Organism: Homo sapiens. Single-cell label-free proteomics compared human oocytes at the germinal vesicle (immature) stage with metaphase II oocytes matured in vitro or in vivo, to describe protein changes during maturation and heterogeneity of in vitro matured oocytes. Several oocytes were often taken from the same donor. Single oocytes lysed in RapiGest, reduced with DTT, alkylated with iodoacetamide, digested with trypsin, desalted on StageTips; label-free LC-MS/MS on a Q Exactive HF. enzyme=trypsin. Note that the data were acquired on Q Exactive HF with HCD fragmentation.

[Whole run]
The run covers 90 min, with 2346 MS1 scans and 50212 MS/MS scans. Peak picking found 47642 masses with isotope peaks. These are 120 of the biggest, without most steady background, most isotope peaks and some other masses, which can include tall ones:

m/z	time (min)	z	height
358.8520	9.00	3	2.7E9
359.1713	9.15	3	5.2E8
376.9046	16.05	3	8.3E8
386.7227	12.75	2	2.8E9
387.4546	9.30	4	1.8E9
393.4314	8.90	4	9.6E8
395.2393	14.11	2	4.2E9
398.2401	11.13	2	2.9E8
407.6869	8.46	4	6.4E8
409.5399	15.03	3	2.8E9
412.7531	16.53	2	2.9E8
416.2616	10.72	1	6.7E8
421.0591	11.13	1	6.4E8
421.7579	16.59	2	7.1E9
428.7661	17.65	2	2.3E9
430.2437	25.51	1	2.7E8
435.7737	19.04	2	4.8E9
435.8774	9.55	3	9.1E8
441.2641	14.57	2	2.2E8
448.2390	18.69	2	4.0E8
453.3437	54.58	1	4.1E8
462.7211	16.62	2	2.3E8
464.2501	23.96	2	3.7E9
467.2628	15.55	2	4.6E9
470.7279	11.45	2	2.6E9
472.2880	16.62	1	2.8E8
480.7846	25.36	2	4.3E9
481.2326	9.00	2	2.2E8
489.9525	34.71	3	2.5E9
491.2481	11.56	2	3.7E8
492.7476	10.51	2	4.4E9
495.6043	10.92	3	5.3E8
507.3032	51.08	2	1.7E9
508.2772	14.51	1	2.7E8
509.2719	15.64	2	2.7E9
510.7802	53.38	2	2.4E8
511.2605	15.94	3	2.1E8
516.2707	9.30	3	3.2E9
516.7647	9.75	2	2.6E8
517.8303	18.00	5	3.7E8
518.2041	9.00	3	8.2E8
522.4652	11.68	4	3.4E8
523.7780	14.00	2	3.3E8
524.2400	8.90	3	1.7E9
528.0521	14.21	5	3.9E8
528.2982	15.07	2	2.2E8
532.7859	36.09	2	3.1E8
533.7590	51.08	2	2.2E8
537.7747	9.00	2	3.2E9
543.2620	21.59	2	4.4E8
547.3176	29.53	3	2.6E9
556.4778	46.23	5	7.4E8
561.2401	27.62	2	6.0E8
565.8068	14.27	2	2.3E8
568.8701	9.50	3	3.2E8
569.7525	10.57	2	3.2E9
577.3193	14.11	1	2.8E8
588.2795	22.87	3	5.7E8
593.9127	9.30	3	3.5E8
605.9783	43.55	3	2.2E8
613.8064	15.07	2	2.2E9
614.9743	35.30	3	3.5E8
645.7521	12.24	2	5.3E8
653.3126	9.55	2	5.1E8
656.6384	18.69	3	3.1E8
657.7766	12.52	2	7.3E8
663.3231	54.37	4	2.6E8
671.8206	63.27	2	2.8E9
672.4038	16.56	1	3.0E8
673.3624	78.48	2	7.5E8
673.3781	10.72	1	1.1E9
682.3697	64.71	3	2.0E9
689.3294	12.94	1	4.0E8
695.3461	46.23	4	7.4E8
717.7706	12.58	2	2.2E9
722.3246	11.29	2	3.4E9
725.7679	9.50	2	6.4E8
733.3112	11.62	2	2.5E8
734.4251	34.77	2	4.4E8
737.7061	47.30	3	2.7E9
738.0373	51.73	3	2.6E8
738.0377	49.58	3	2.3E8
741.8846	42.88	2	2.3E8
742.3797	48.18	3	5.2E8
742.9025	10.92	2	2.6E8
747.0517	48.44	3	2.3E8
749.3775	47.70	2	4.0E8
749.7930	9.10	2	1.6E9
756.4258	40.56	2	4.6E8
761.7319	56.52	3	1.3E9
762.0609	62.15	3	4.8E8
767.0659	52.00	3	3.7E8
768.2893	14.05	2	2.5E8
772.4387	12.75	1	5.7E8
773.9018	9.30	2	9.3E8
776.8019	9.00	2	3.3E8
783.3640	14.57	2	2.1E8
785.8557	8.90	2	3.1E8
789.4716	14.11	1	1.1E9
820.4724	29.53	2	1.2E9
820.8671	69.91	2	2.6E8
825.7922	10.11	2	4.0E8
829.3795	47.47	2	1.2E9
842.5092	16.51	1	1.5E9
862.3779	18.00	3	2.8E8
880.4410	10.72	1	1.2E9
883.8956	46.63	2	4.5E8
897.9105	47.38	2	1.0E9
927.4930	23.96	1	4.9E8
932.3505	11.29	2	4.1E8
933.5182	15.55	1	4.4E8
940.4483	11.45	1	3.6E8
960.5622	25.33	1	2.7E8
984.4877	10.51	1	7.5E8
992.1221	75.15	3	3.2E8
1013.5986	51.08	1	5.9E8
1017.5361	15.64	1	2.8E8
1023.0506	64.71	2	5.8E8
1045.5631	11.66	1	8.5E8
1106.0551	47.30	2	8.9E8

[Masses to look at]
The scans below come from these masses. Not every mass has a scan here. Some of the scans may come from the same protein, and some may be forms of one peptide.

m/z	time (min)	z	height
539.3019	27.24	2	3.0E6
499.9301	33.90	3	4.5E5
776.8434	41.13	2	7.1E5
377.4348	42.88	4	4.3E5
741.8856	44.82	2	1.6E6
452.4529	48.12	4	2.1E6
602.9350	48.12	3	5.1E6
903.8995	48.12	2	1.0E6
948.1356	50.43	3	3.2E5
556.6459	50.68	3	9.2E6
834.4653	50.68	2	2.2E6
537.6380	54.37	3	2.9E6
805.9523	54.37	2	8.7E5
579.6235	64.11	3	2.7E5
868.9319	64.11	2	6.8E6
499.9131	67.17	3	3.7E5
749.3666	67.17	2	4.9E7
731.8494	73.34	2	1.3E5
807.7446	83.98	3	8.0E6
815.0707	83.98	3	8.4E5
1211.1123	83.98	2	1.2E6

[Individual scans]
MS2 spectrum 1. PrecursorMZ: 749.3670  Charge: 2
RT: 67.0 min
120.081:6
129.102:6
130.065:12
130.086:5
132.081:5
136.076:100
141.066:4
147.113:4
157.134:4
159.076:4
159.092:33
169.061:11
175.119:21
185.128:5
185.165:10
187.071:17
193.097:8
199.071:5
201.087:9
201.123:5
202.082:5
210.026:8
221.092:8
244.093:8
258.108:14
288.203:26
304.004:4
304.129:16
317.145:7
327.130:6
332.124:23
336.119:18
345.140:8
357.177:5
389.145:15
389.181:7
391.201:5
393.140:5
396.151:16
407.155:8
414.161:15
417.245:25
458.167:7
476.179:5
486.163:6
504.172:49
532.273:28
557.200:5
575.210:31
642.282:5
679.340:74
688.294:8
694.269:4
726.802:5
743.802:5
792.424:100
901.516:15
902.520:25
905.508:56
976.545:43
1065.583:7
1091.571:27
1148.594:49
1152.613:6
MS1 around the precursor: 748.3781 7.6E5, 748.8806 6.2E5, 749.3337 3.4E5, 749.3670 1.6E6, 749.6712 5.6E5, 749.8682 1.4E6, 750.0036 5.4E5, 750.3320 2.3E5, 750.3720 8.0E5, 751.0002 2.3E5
What each peak is: 175.119 [y1 +R]; 288.203 [y2 +L]; 417.245 [y3 +E]; 532.273 [y4 +D]; 679.340 [y5 +F]; 792.424 [y6 +L]; 905.508 [y7 +L]; 976.545 [y8 +A]; 1091.571 [y9 +D]; 1148.594 [y10 +G]; 187.071 [b2 +EG]; 407.155 [b4 +YG]; 169.061 [b2-H2O]; 332.124 [b3-H2O]; 389.145 [b4-H2O]; 504.172 [b5-H2O]; 575.210 [b6-H2O]; 688.294 [b7-H2O]; 159.076 [a2]; 157.134 [int AL-CO]; 185.128 [int AL]; 193.097 [int GY-CO]; 221.092 [int GY]; 244.093 [int GDA]; 336.119 [int YGD]; 357.177 [int GDAL]; 393.140 [int GYGD]; 120.081 [immonium F]; 136.076 [immonium Y]
Sequence: EGYGDALLFDELR (firm, 99%)
Source protein: Inactive protein-arginine deiminase type-6 (PADI6, Q6TGC4)

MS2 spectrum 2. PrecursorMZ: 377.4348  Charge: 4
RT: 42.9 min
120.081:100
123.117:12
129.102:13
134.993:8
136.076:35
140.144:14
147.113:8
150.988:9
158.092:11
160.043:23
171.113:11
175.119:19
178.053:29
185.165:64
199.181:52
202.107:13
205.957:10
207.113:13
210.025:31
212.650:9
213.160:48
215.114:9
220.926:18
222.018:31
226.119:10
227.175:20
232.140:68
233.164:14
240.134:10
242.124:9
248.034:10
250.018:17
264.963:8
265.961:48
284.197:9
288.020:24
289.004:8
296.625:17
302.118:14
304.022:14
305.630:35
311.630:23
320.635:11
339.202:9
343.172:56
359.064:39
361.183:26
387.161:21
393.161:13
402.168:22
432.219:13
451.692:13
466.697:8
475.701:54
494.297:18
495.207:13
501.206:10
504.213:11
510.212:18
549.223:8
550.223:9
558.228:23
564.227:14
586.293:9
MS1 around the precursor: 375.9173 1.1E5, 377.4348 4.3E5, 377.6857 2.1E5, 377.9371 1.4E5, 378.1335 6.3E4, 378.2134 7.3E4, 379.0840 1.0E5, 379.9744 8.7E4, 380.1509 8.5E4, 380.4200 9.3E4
What each peak is: none made
Sequence: not identified

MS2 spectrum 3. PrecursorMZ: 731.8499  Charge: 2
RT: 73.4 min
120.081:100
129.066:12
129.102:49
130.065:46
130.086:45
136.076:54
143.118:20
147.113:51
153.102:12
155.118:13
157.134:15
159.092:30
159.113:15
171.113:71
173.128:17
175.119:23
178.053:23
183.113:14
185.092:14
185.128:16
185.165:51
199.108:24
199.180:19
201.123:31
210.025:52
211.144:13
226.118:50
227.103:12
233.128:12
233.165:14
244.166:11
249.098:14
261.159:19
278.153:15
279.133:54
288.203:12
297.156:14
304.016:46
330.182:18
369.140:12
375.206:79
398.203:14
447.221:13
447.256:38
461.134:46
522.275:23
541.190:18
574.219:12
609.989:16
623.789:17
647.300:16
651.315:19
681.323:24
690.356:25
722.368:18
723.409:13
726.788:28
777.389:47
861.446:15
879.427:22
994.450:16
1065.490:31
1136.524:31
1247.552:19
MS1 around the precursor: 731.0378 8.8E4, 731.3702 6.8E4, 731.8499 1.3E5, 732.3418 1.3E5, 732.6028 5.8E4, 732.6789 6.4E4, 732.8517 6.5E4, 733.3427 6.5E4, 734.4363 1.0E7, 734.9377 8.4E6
What each peak is: 147.113 [y1 +K]; 278.153 [y2 +M]; 375.206 [y3 +P]; 522.275 [y4 +F]; 651.315 [y5 +E]; 879.427 [y7 +LD]; 994.450 [y8 +D]; 1065.490 [y9 +A]; 1136.524 [y10 +A]; 681.323 [y12++ +PQ]; 199.108 [b2 +TP]; 398.203 [b4 +QA]; 129.102 [y1-H2O]; 130.086 [y1-NH3]; 1247.552 [y11-NH3]; 623.789 [y11-H2O++]; 171.113 [a2]; 297.156 [int PQA]; 120.081 [immonium F]
Sequence: TPQAADLDEFPMK (firm, 99%)
Source protein: Inactive protein-arginine deiminase type-6 (PADI6, Q6TGC4)

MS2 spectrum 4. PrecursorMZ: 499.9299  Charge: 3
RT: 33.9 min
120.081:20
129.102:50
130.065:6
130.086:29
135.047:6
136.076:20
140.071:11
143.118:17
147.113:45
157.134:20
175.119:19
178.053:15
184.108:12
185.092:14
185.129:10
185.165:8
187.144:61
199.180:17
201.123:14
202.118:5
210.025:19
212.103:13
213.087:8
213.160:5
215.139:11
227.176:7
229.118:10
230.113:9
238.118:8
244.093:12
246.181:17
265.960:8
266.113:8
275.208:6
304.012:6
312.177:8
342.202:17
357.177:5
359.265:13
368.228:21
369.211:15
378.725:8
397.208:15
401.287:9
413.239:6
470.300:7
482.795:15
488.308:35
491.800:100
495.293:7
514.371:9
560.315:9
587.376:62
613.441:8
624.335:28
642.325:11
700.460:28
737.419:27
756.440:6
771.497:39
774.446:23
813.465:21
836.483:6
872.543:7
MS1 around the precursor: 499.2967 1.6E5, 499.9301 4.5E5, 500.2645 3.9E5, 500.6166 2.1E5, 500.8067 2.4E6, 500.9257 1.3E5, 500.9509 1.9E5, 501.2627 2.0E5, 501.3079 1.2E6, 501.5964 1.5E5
What each peak is: 147.113 [y1 +K]; 275.208 [y2 +K]; 642.325 [y11++]; 215.139 [b2 +TI]; 129.102 [y1-H2O]; 130.086 [y1-NH3]; 737.419 [b7-H2O]; 187.144 [a2]
Sequence: TIDQLLADESLKK and an aluminium ion in place of three protons (+23.958 Da), position not fixed by the fragments (speculative, 25%)
Source protein: Inactive protein-arginine deiminase type-6 (PADI6, Q6TGC4), if the peptide is right

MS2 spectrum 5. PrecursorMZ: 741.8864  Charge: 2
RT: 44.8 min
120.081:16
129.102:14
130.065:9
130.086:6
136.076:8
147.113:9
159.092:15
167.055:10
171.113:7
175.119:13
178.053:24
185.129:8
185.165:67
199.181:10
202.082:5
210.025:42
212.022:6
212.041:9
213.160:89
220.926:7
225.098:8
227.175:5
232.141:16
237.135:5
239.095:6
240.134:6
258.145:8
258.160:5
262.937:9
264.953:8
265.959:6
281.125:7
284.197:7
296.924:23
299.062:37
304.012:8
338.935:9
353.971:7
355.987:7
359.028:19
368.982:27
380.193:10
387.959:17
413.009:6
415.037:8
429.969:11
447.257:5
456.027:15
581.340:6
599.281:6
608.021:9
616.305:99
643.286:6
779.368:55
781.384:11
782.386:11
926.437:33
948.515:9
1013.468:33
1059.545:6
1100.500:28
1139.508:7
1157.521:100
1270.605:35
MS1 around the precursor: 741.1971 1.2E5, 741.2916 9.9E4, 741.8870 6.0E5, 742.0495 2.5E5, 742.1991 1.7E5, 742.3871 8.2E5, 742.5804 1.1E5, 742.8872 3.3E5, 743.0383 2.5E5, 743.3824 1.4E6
What each peak is: 175.119 [y1 +R]; 232.141 [y2 +G]; 616.305 [y6]; 779.368 [y7 +Y]; 926.437 [y8 +F]; 1013.468 [y9 +S]; 1100.500 [y10 +S]; 1157.521 [y11 +G]; 1270.605 [y12 +I]; 213.160 [b2 +VL]; 599.281 [y6-NH3]; 1139.508 [y11-H2O]; 185.165 [a2]; 171.113 [int IG]; 199.181 [int LI-CO]; 227.175 [int LI]; 240.134 [int IGS-H2O]; 258.145 [int IGS]; 284.197 [int LIG]; 120.081 [immonium F]; 136.076 [immonium Y]
Sequence: VLIGSSFYPSAEGR (firm, 99%)
Source protein: Inactive protein-arginine deiminase type-6 (PADI6, Q6TGC4)

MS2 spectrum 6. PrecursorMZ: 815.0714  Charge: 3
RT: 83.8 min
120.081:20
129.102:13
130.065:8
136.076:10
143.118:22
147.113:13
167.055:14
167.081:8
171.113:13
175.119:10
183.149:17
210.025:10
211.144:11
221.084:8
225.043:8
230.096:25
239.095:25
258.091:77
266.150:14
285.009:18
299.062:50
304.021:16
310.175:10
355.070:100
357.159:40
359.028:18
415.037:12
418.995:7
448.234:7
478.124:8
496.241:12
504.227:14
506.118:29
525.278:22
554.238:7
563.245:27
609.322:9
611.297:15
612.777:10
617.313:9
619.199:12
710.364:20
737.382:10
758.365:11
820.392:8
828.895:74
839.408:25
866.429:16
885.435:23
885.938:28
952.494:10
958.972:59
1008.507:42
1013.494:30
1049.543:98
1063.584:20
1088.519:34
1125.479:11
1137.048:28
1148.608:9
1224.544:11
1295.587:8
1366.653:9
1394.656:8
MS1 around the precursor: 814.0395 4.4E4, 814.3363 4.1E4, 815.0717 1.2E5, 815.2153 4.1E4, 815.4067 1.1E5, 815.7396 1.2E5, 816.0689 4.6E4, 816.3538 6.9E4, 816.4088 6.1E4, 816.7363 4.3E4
What each peak is: none made
Sequence: unassigned

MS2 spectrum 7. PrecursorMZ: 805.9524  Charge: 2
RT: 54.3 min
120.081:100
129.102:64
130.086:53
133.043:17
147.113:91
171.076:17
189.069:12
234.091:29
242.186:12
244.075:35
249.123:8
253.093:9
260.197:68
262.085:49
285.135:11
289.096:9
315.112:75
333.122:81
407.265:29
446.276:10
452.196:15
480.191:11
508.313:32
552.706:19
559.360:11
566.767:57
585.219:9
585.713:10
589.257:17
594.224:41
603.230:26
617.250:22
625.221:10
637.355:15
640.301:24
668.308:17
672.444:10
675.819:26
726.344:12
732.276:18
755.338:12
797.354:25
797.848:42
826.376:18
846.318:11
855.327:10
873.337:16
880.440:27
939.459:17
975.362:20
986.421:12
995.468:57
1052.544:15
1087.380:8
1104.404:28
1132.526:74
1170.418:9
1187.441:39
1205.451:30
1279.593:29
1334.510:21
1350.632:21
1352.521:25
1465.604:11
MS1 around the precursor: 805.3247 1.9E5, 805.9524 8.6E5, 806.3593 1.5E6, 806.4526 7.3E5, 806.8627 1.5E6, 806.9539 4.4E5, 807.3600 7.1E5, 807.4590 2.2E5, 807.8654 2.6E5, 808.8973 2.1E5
What each peak is: 147.113 [y1 +K]; 668.308 [y6]; 755.338 [y7 +S]; 826.376 [y8 +A]; 939.459 [y9 +L]; 1052.544 [y10 +L]; 446.276 [b4]; 559.360 [b5 +L]; 672.444 [b6 +L]; 129.102 [y1-H2O]; 130.086 [y1-NH3]; 244.075 [int SAC-H2O]; 262.085 [int SAC]; 120.081 [immonium F]
Sequence: KGFLLLLASPSACYK (firm, 99%)
Source protein: Inactive protein-arginine deiminase type-6 (PADI6, Q6TGC4)

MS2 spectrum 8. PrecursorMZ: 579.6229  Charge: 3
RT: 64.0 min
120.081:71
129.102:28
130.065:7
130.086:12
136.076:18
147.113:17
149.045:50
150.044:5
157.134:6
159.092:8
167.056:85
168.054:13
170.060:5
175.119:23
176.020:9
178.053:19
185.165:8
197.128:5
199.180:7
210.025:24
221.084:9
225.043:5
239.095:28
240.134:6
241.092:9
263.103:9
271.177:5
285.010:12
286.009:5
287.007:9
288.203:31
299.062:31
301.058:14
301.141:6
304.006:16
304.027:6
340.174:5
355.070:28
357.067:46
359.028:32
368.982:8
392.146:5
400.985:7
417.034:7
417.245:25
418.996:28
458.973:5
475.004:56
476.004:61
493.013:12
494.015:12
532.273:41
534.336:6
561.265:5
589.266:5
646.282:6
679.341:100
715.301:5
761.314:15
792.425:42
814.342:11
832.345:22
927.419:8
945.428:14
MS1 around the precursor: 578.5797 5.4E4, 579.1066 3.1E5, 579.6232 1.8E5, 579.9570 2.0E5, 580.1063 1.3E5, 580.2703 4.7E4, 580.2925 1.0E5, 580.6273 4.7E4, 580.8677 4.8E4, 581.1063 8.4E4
Compared with scan 1, this peptide measures about 239.13 Da heavier. The peaks in common include that scan's y1, y2, y3, y4, y5 and y6. Moved by the same mass: scan 1's b4 to 646.282 (b6 here).
What each peak is: 175.119 [y1 +R]; 288.203 [y2 +L]; 417.245 [y3 +E]; 532.273 [y4 +D]; 679.341 [y5 +F]; 340.174 [y5++]; 792.425 [y6 +L]; 240.134 [b2 +[Gln->pyro-Glu]-QK]; 589.266 [b5 +EGY]; 646.282 [b6 +G]; 761.314 [b7 +D]; 832.345 [b8 +A]; 945.428 [b9 +L]; 271.177 [y2-NH3]; 814.342 [b8-H2O]; 927.419 [b9-H2O]; 561.265 [a5]; 392.146 [int FDE]; 120.081 [immonium F]; 136.076 [immonium Y]
Sequence: [Gln->pyro-Glu]-QKEGYGDALLFDELR (firm, 99%)
Source protein: Inactive protein-arginine deiminase type-6 (PADI6, Q6TGC4)

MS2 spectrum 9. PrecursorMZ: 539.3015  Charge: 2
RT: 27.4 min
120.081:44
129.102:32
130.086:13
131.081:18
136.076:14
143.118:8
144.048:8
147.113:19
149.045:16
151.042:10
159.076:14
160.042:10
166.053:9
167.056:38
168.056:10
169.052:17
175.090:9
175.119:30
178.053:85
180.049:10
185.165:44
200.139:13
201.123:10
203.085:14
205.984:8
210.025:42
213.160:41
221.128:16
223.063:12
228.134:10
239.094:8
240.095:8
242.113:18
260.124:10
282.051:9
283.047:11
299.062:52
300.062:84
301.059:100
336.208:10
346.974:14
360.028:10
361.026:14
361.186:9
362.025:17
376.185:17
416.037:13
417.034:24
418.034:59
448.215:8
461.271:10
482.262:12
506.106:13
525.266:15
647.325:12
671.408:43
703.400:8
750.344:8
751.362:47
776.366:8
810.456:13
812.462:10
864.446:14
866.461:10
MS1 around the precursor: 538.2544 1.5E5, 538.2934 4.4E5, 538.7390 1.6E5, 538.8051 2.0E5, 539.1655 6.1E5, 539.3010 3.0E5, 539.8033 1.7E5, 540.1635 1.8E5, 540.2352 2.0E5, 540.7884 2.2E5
What each peak is: 147.113 [y1 +K]; 461.271 [y4 +NIS]; 201.123 [b2 +SL]; 129.102 [y1-H2O]; 130.086 [y1-NH3]; 136.076 [immonium Y]
Sequence: SLPVGYNISK (tentative, 45%)
Source protein: DNA-directed RNA polymerase III subunit RPC3 (POLR3C, Q9BUI4), if the peptide is right

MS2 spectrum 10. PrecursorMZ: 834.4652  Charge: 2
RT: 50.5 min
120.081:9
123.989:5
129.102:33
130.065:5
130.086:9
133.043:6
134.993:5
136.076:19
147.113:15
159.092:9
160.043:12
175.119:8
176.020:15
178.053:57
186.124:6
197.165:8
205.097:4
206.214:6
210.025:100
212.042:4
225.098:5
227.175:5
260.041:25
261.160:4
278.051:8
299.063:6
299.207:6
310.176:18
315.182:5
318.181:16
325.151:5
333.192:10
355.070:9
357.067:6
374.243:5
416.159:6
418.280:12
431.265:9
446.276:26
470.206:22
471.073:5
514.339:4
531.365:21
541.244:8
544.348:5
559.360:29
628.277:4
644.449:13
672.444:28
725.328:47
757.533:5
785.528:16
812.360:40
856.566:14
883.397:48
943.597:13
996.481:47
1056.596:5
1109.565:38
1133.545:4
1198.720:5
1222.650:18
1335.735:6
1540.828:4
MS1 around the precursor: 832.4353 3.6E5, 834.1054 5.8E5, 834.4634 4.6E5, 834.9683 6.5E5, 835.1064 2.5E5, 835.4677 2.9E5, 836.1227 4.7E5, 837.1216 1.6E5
Compared with scan 7, this peptide measures about 57.03 Da heavier. The peaks in common include scan 7's b4, b5, b6 and y1. Shifted by that mass: that scan's y6 to 725.328, y7 to 812.360, y8 to 883.397, y9 to 996.481, y10 to 1109.565.
What each peak is: 147.113 [y1 +K]; 310.176 [y2 +Y]; 470.206 [y3 +C[Carbamidomethyl]]; 541.244 [y4 +A]; 628.277 [y5 +S]; 725.328 [y6 +P]; 812.360 [y7 +S]; 883.397 [y8 +A]; 996.481 [y9 +L]; 1109.565 [y10 +L]; 1222.650 [y11 +L]; 1335.735 [y12 +L]; 186.124 [b2 +KG]; 333.192 [b3 +F]; 446.276 [b4 +L]; 559.360 [b5 +L]; 672.444 [b6 +L]; 785.528 [b7 +L]; 856.566 [b8 +A]; 943.597 [b9 +S]; 1198.720 [b12 +PSA]; 129.102 [y1-H2O]; 130.086 [y1-NH3]; 315.182 [b3-H2O]; 418.280 [a4]; 531.365 [a5]; 644.449 [a6]; 757.533 [a7]; 205.097 [int GF]; 227.175 [int LL]; 261.160 [int FL]; 318.181 [int GFL]; 374.243 [int FLL]; 416.159 [int PSAC[Carbamidomethyl]]; 431.265 [int GFLL]; 120.081 [immonium F]; 133.043 [immonium C(cam)]; 136.076 [immonium Y]
Sequence: KGFLLLLASPSAC[Carbamidomethyl]YK (firm, 99%)
Source protein: Inactive protein-arginine deiminase type-6 (PADI6, Q6TGC4)

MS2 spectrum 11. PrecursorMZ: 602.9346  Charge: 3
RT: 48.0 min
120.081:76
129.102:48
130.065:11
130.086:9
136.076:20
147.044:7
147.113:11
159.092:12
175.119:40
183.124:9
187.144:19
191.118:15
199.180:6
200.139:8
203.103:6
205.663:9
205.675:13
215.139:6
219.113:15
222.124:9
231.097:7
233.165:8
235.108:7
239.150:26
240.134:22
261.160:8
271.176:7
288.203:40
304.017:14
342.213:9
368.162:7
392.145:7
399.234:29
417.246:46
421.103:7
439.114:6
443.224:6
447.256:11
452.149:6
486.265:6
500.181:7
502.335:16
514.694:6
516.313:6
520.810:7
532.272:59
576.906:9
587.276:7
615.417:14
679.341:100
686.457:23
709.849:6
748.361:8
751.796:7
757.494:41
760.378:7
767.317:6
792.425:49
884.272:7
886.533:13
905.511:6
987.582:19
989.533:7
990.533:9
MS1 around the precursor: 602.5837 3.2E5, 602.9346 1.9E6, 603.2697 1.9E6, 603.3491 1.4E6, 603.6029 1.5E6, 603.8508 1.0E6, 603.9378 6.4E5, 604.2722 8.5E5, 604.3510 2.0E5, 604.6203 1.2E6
Compared with scan 8, the neutral mass is about 69.94 Da heavier. The peaks in common include that scan's y1, y2, y3, y4, y5 and y6.
What each peak is: 175.119 [y1 +R]; 288.203 [y2 +L]; 417.246 [y3 +E]; 532.272 [y4 +D]; 679.341 [y5 +F]; 792.425 [y6 +L]; 905.511 [y7 +L]; 439.114 [b3 +QKE[Cation:Fe]]; 271.176 [y2-NH3]; 399.234 [y3-H2O]; 239.150 [b2-H2O]; 240.134 [b2-NH3]; 120.081 [b2-H2O++]; 421.103 [b3-H2O]; 884.272 [b8-H2O]; 233.165 [int LF-CO]; 261.160 [int LF]; 392.145 [int FDE]; 136.076 [immonium Y]
Sequence: QKEGYGDALLFDELR with an iron(III) ion in place of three protons (+52.911 Da) (unlocalised) (good, 90%)
Source protein: Inactive protein-arginine deiminase type-6 (PADI6, Q6TGC4)

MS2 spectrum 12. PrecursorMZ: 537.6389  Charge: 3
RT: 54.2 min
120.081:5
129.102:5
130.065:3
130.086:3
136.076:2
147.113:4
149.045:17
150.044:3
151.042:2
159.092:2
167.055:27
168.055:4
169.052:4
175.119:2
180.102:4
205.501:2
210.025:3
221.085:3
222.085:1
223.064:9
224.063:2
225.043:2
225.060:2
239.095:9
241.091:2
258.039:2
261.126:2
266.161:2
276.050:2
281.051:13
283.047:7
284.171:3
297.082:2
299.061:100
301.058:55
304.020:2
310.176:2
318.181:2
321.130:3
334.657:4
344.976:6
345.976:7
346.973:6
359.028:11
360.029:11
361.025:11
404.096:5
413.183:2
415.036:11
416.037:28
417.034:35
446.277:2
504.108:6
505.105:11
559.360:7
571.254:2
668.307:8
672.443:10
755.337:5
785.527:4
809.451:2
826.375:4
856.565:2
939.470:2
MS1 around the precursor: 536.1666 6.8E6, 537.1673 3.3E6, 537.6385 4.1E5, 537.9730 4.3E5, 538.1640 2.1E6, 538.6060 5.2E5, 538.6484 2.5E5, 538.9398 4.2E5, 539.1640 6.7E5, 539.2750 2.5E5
Same neutral mass as scan 7, in a different charge state and at about the same time. The peaks in common include scan 7's b4, b5, b6, y1, y6, y7 and y8.
What each peak is: 147.113 [y1 +K]; 310.176 [y2 +Y]; 413.183 [y3 +C]; 571.254 [y5 +SA]; 668.307 [y6 +P]; 334.657 [y6++]; 755.337 [y7 +S]; 826.375 [y8 +A]; 446.277 [b4]; 559.360 [b5 +L]; 672.443 [b6 +L]; 785.527 [b7 +L]; 856.565 [b8 +A]; 129.102 [y1-H2O]; 130.086 [y1-NH3]; 120.081 [immonium F]; 136.076 [immonium Y]
Sequence: KGFLLLLASPSACYK (good, 90%)
Source protein: Inactive protein-arginine deiminase type-6 (PADI6, Q6TGC4)

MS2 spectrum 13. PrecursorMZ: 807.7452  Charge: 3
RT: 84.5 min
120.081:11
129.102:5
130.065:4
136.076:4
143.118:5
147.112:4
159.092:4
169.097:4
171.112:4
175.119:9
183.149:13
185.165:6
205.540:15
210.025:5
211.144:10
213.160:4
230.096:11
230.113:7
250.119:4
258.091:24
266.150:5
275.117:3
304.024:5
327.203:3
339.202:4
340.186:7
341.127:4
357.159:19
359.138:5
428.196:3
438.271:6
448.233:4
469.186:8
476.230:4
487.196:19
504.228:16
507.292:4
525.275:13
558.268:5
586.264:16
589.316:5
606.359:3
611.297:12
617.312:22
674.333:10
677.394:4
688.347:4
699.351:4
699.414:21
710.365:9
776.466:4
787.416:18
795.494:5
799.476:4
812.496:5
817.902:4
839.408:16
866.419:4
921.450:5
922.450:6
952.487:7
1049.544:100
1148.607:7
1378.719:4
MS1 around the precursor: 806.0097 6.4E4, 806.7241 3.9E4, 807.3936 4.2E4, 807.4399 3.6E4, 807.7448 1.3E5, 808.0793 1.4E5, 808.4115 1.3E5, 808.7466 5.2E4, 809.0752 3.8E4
What each peak is: 175.119 [y1 +R]; 448.233 [y3 +LC[Carbamidomethyl]]; 611.297 [y4 +Y]; 710.365 [y5 +V]; 839.408 [y6 +E]; 952.487 [y7 +L]; 1049.544 [y8 +P]; 525.275 [y8++]; 1148.607 [y9 +V]; 817.902 [y13++]; 171.112 [b2 +VA]; 428.196 [b4 +PC[Carbamidomethyl]]; 674.333 [b6 +VF]; 787.416 [b7 +I]; 143.118 [a2]; 169.097 [int AP]; 183.149 [int IP-CO]; 211.144 [int IP]; 230.096 [int PC[Carbamidomethyl]-CO]; 230.113 [int TQ]; 258.091 [int PC[Carbamidomethyl]]; 340.186 [int PLE]; 341.127 [int PC[Carbamidomethyl]T-H2O]; 357.159 [int PC[Carbamidomethyl]V]; 359.138 [int PC[Carbamidomethyl]T]; 438.271 [int QVPL]; 487.196 [int PC[Carbamidomethyl]TQ]; 504.228 [int PC[Carbamidomethyl]VF]; 586.264 [int PC[Carbamidomethyl]TQV]; 617.312 [int PC[Carbamidomethyl]VFI]; 120.081 [immonium F]; 136.076 [immonium Y]
Sequence: VAPC[Carbamidomethyl]VFIPC[Carbamidomethyl]TQVPLEVYLC[Carbamidomethyl]R (firm, 99%)
Source protein: Inactive protein-arginine deiminase type-6 (PADI6, Q6TGC4)

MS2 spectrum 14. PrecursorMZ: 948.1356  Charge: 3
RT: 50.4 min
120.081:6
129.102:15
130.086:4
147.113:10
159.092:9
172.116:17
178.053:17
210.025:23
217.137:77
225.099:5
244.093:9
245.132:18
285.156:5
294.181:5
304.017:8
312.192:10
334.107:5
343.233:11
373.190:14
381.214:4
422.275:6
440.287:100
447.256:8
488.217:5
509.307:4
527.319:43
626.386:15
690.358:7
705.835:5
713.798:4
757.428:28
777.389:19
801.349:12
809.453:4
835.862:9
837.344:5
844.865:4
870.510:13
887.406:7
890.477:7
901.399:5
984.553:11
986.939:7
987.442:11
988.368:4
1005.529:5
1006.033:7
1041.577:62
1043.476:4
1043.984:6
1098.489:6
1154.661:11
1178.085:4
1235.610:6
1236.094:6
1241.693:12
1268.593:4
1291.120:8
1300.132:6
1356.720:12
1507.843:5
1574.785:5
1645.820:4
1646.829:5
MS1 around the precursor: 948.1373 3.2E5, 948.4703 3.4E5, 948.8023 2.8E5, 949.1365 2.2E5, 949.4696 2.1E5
What each peak is: 147.113 [y1 +K]; 343.233 [y3 +PV]; 440.287 [y4 +P]; 527.319 [y5 +S]; 626.386 [y6 +V]; 757.428 [y7 +M]; 870.510 [y8 +L]; 984.553 [y9 +N]; 1041.577 [y10 +G]; 1154.661 [y11 +I]; 1241.693 [y12 +S]; 1356.720 [y13 +D]; 1574.785 [y15 +SM]; 1645.820 [y16 +A]; 1005.529 [y19++ +HKV]; 1178.085 [y22++ +TED]; 1235.610 [y23++ +D]; 245.132 [b2 +MI]; 373.190 [b3 +Q]; 488.217 [b4 +D]; 1098.489 [b9]; 1268.593 [b11 +VA]; 801.349 [b14++ +SMD]; 844.865 [b15++ +S]; 986.939 [b18++ +IGN]; 1043.476 [b19++ +L]; 129.102 [y1-H2O]; 130.086 [y1-NH3]; 422.275 [y4-H2O]; 509.307 [y5-H2O]; 1291.120 [y24-NH3++]; 835.862 [b15-H2O++]; 217.137 [a2]; 244.093 [int QD]; 285.156 [int IGN]; 294.181 [int PPV]; 334.107 [int SMD]; 381.214 [int VSPP]; 987.442 [b18++ isotope]; 1006.033 [y19++ isotope]; 1043.984 [b19++ isotope]; 1646.829 [y16 isotope]
Sequence: MIQDTEDHKVASMDSIGNLMVSPPVK (firm, 99%)
Source protein: Inactive protein-arginine deiminase type-6 (PADI6, Q6TGC4)

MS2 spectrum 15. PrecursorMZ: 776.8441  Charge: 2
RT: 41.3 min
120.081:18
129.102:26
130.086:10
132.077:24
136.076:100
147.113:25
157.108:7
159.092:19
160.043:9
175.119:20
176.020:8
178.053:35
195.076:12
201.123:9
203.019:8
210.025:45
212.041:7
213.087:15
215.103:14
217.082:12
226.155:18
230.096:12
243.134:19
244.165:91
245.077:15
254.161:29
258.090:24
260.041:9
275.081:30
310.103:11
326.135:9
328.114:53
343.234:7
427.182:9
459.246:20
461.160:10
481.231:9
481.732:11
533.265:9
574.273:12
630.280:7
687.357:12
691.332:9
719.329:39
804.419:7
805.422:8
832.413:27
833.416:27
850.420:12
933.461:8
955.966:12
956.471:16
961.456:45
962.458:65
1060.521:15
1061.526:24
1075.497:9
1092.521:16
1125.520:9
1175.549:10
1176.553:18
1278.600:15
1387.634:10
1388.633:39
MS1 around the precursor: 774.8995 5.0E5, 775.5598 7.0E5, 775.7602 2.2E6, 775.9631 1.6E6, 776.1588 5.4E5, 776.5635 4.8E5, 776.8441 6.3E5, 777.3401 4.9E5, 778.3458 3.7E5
What each peak is: 175.119 [y1 +R]; 459.246 [y3 +FH]; 574.273 [y4 +D]; 687.357 [y5 +L]; 850.420 [y6 +Y]; 1092.521 [y8 +QN]; 1278.600 [y9 +W]; 275.081 [b2 +NC[Carbamidomethyl]]; 461.160 [b3 +W]; 157.108 [y1-H2O]; 832.413 [y6-H2O]; 1075.497 [y8-NH3]; 120.081 [immonium F]; 136.076 [immonium Y]; 159.092 [immonium W]; 833.416 [y6-H2O isotope]
Sequence: NC[Carbamidomethyl]WQNYLDFHR (firm, 99%)
Source protein: Cytochrome c oxidase subunit 6B1 (COX6B1, P14854)

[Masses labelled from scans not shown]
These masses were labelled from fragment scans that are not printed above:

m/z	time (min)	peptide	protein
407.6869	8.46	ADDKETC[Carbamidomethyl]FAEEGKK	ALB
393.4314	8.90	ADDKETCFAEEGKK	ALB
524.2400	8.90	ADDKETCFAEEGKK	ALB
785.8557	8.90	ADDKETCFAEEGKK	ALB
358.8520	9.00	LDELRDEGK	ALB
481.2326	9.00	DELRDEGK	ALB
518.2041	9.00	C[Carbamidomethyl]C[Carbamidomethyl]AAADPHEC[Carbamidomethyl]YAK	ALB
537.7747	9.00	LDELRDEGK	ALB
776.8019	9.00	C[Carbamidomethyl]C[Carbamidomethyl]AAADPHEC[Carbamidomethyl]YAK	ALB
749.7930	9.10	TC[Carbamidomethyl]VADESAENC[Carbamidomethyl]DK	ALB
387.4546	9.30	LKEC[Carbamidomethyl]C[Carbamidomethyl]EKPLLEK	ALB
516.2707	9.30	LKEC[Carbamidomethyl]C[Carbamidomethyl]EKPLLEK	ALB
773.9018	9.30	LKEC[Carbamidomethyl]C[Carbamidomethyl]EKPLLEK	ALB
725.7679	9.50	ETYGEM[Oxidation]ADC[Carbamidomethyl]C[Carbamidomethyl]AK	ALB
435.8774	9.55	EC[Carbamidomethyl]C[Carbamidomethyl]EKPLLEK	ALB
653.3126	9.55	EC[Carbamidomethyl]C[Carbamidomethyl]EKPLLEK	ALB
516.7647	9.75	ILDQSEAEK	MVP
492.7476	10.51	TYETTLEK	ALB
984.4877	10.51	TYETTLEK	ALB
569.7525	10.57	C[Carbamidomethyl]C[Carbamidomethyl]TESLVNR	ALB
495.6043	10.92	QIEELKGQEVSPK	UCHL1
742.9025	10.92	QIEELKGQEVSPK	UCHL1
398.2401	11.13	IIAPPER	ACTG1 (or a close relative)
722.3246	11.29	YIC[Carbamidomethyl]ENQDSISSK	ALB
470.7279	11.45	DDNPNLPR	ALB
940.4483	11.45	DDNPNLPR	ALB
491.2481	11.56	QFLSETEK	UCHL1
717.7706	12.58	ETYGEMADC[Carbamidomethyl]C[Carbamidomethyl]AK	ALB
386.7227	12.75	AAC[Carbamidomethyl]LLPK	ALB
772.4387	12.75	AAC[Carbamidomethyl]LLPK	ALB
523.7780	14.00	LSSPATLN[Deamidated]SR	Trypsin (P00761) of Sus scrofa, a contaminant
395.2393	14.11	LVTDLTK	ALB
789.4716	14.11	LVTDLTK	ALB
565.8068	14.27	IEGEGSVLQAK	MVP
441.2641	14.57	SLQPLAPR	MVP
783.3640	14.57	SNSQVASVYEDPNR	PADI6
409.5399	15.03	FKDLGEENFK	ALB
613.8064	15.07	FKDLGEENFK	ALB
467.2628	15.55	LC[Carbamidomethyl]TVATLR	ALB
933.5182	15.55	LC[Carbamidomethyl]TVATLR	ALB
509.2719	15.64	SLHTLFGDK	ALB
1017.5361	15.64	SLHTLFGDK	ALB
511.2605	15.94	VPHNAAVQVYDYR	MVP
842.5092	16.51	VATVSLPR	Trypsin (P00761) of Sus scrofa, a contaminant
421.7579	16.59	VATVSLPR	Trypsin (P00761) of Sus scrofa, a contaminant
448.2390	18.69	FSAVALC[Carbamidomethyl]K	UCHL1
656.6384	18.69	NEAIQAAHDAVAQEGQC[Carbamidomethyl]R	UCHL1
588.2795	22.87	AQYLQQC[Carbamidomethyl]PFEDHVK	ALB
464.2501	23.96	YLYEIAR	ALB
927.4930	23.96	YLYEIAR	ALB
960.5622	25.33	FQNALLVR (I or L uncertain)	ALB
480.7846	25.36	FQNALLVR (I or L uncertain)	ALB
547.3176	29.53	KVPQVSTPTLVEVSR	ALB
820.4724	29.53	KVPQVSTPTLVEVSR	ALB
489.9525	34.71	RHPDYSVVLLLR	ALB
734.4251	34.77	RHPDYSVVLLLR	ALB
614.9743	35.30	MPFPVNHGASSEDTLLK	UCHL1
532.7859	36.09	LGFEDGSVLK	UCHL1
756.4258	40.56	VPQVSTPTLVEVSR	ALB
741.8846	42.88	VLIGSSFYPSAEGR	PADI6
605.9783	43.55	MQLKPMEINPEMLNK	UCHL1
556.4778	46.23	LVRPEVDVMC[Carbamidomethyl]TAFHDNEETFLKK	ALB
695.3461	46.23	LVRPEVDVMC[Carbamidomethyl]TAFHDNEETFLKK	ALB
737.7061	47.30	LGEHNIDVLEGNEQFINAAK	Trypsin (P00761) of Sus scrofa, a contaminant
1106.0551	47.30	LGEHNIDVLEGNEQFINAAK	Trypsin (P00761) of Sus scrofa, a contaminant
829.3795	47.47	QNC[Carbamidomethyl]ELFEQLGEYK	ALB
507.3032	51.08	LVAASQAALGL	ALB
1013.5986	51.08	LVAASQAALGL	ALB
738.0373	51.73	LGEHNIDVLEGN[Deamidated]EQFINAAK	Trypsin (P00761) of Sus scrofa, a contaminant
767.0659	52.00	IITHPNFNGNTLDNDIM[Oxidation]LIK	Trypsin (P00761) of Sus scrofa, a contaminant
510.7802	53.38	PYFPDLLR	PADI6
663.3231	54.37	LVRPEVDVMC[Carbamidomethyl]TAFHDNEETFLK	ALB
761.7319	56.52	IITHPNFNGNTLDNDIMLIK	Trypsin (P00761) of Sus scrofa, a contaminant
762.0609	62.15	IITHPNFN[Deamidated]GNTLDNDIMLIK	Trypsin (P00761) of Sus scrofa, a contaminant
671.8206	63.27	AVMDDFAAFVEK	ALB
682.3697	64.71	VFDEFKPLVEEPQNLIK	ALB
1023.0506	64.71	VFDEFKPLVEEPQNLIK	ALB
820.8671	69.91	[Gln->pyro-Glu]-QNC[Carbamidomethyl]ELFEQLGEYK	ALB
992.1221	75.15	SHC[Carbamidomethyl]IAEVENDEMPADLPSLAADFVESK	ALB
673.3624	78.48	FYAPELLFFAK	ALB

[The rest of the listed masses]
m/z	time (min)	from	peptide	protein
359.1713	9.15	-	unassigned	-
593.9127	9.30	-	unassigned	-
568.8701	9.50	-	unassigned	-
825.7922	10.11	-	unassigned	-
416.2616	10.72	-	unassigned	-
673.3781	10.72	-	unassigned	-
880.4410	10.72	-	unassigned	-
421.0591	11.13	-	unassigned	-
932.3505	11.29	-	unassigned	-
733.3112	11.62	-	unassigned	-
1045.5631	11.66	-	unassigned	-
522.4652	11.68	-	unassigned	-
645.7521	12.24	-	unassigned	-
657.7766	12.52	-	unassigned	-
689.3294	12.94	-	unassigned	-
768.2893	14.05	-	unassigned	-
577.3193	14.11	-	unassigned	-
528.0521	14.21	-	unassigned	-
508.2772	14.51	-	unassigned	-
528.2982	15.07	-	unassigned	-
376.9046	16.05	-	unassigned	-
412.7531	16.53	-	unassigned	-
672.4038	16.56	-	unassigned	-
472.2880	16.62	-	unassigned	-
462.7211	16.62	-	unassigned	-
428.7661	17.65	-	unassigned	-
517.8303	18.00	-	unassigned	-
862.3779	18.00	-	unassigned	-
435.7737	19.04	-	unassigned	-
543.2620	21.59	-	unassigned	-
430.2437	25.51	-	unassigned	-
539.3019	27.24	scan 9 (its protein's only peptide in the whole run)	SLPVGYNISK (only a guess)	POLR3C, if the peptide is right (rests on one peptide)
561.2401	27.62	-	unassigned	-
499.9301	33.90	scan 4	TIDQLLADESLKK, carrying an aluminium ion in place of three protons (+23.958 Da) at an undetermined site (only a guess)	PADI6, if the peptide is right
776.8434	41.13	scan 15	NC[Carbamidomethyl]WQNYLDFHR	COX6B1
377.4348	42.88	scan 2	unassigned	-
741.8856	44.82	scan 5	VLIGSSFYPSAEGR	PADI6
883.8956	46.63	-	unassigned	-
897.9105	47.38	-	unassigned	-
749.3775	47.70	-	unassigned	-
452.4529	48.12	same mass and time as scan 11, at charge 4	QKEGYGDALLFDELR + an iron(III) ion in place of three protons (+52.911 Da) (site open)	PADI6
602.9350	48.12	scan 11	QKEGYGDALLFDELR + an iron(III) ion in place of three protons (+52.911 Da) (site open)	PADI6
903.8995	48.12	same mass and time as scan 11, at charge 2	QKEGYGDALLFDELR with an iron(III) ion in place of three protons (+52.911 Da); the site is not settled	PADI6
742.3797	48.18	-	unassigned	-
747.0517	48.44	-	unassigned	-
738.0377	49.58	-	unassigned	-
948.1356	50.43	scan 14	MIQDTEDHKVASMDSIGNLMVSPPVK	PADI6
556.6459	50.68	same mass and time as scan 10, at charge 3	KGFLLLLASPSAC[Carbamidomethyl]YK	PADI6
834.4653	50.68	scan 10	KGFLLLLASPSAC[Carbamidomethyl]YK	PADI6
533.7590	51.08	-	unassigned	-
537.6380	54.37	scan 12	KGFLLLLASPSACYK	PADI6
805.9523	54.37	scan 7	KGFLLLLASPSACYK	PADI6
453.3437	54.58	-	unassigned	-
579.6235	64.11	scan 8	[Gln->pyro-Glu]-QKEGYGDALLFDELR	PADI6
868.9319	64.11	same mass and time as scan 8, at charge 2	[Gln->pyro-Glu]-QKEGYGDALLFDELR	PADI6
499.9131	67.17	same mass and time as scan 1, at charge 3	EGYGDALLFDELR	PADI6
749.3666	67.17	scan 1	EGYGDALLFDELR	PADI6
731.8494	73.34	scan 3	TPQAADLDEFPMK	PADI6
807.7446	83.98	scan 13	VAPC[Carbamidomethyl]VFIPC[Carbamidomethyl]TQVPLEVYLC[Carbamidomethyl]R	PADI6
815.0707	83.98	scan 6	unassigned	-
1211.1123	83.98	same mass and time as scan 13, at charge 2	VAPC[Carbamidomethyl]VFIPC[Carbamidomethyl]TQVPLEVYLC[Carbamidomethyl]R	PADI6

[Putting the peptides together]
- Scans 1, 3, 5, 7, 8, 10, 11, 12, 13 and 14: 7 peptides of Inactive protein-arginine deiminase type-6 (PADI6, Q6TGC4). These scans cover residues 302-321, 379-391, 401-426, 437-450, 498-512 and 518-532 of its 694 residues. Scan 4 may belong here too.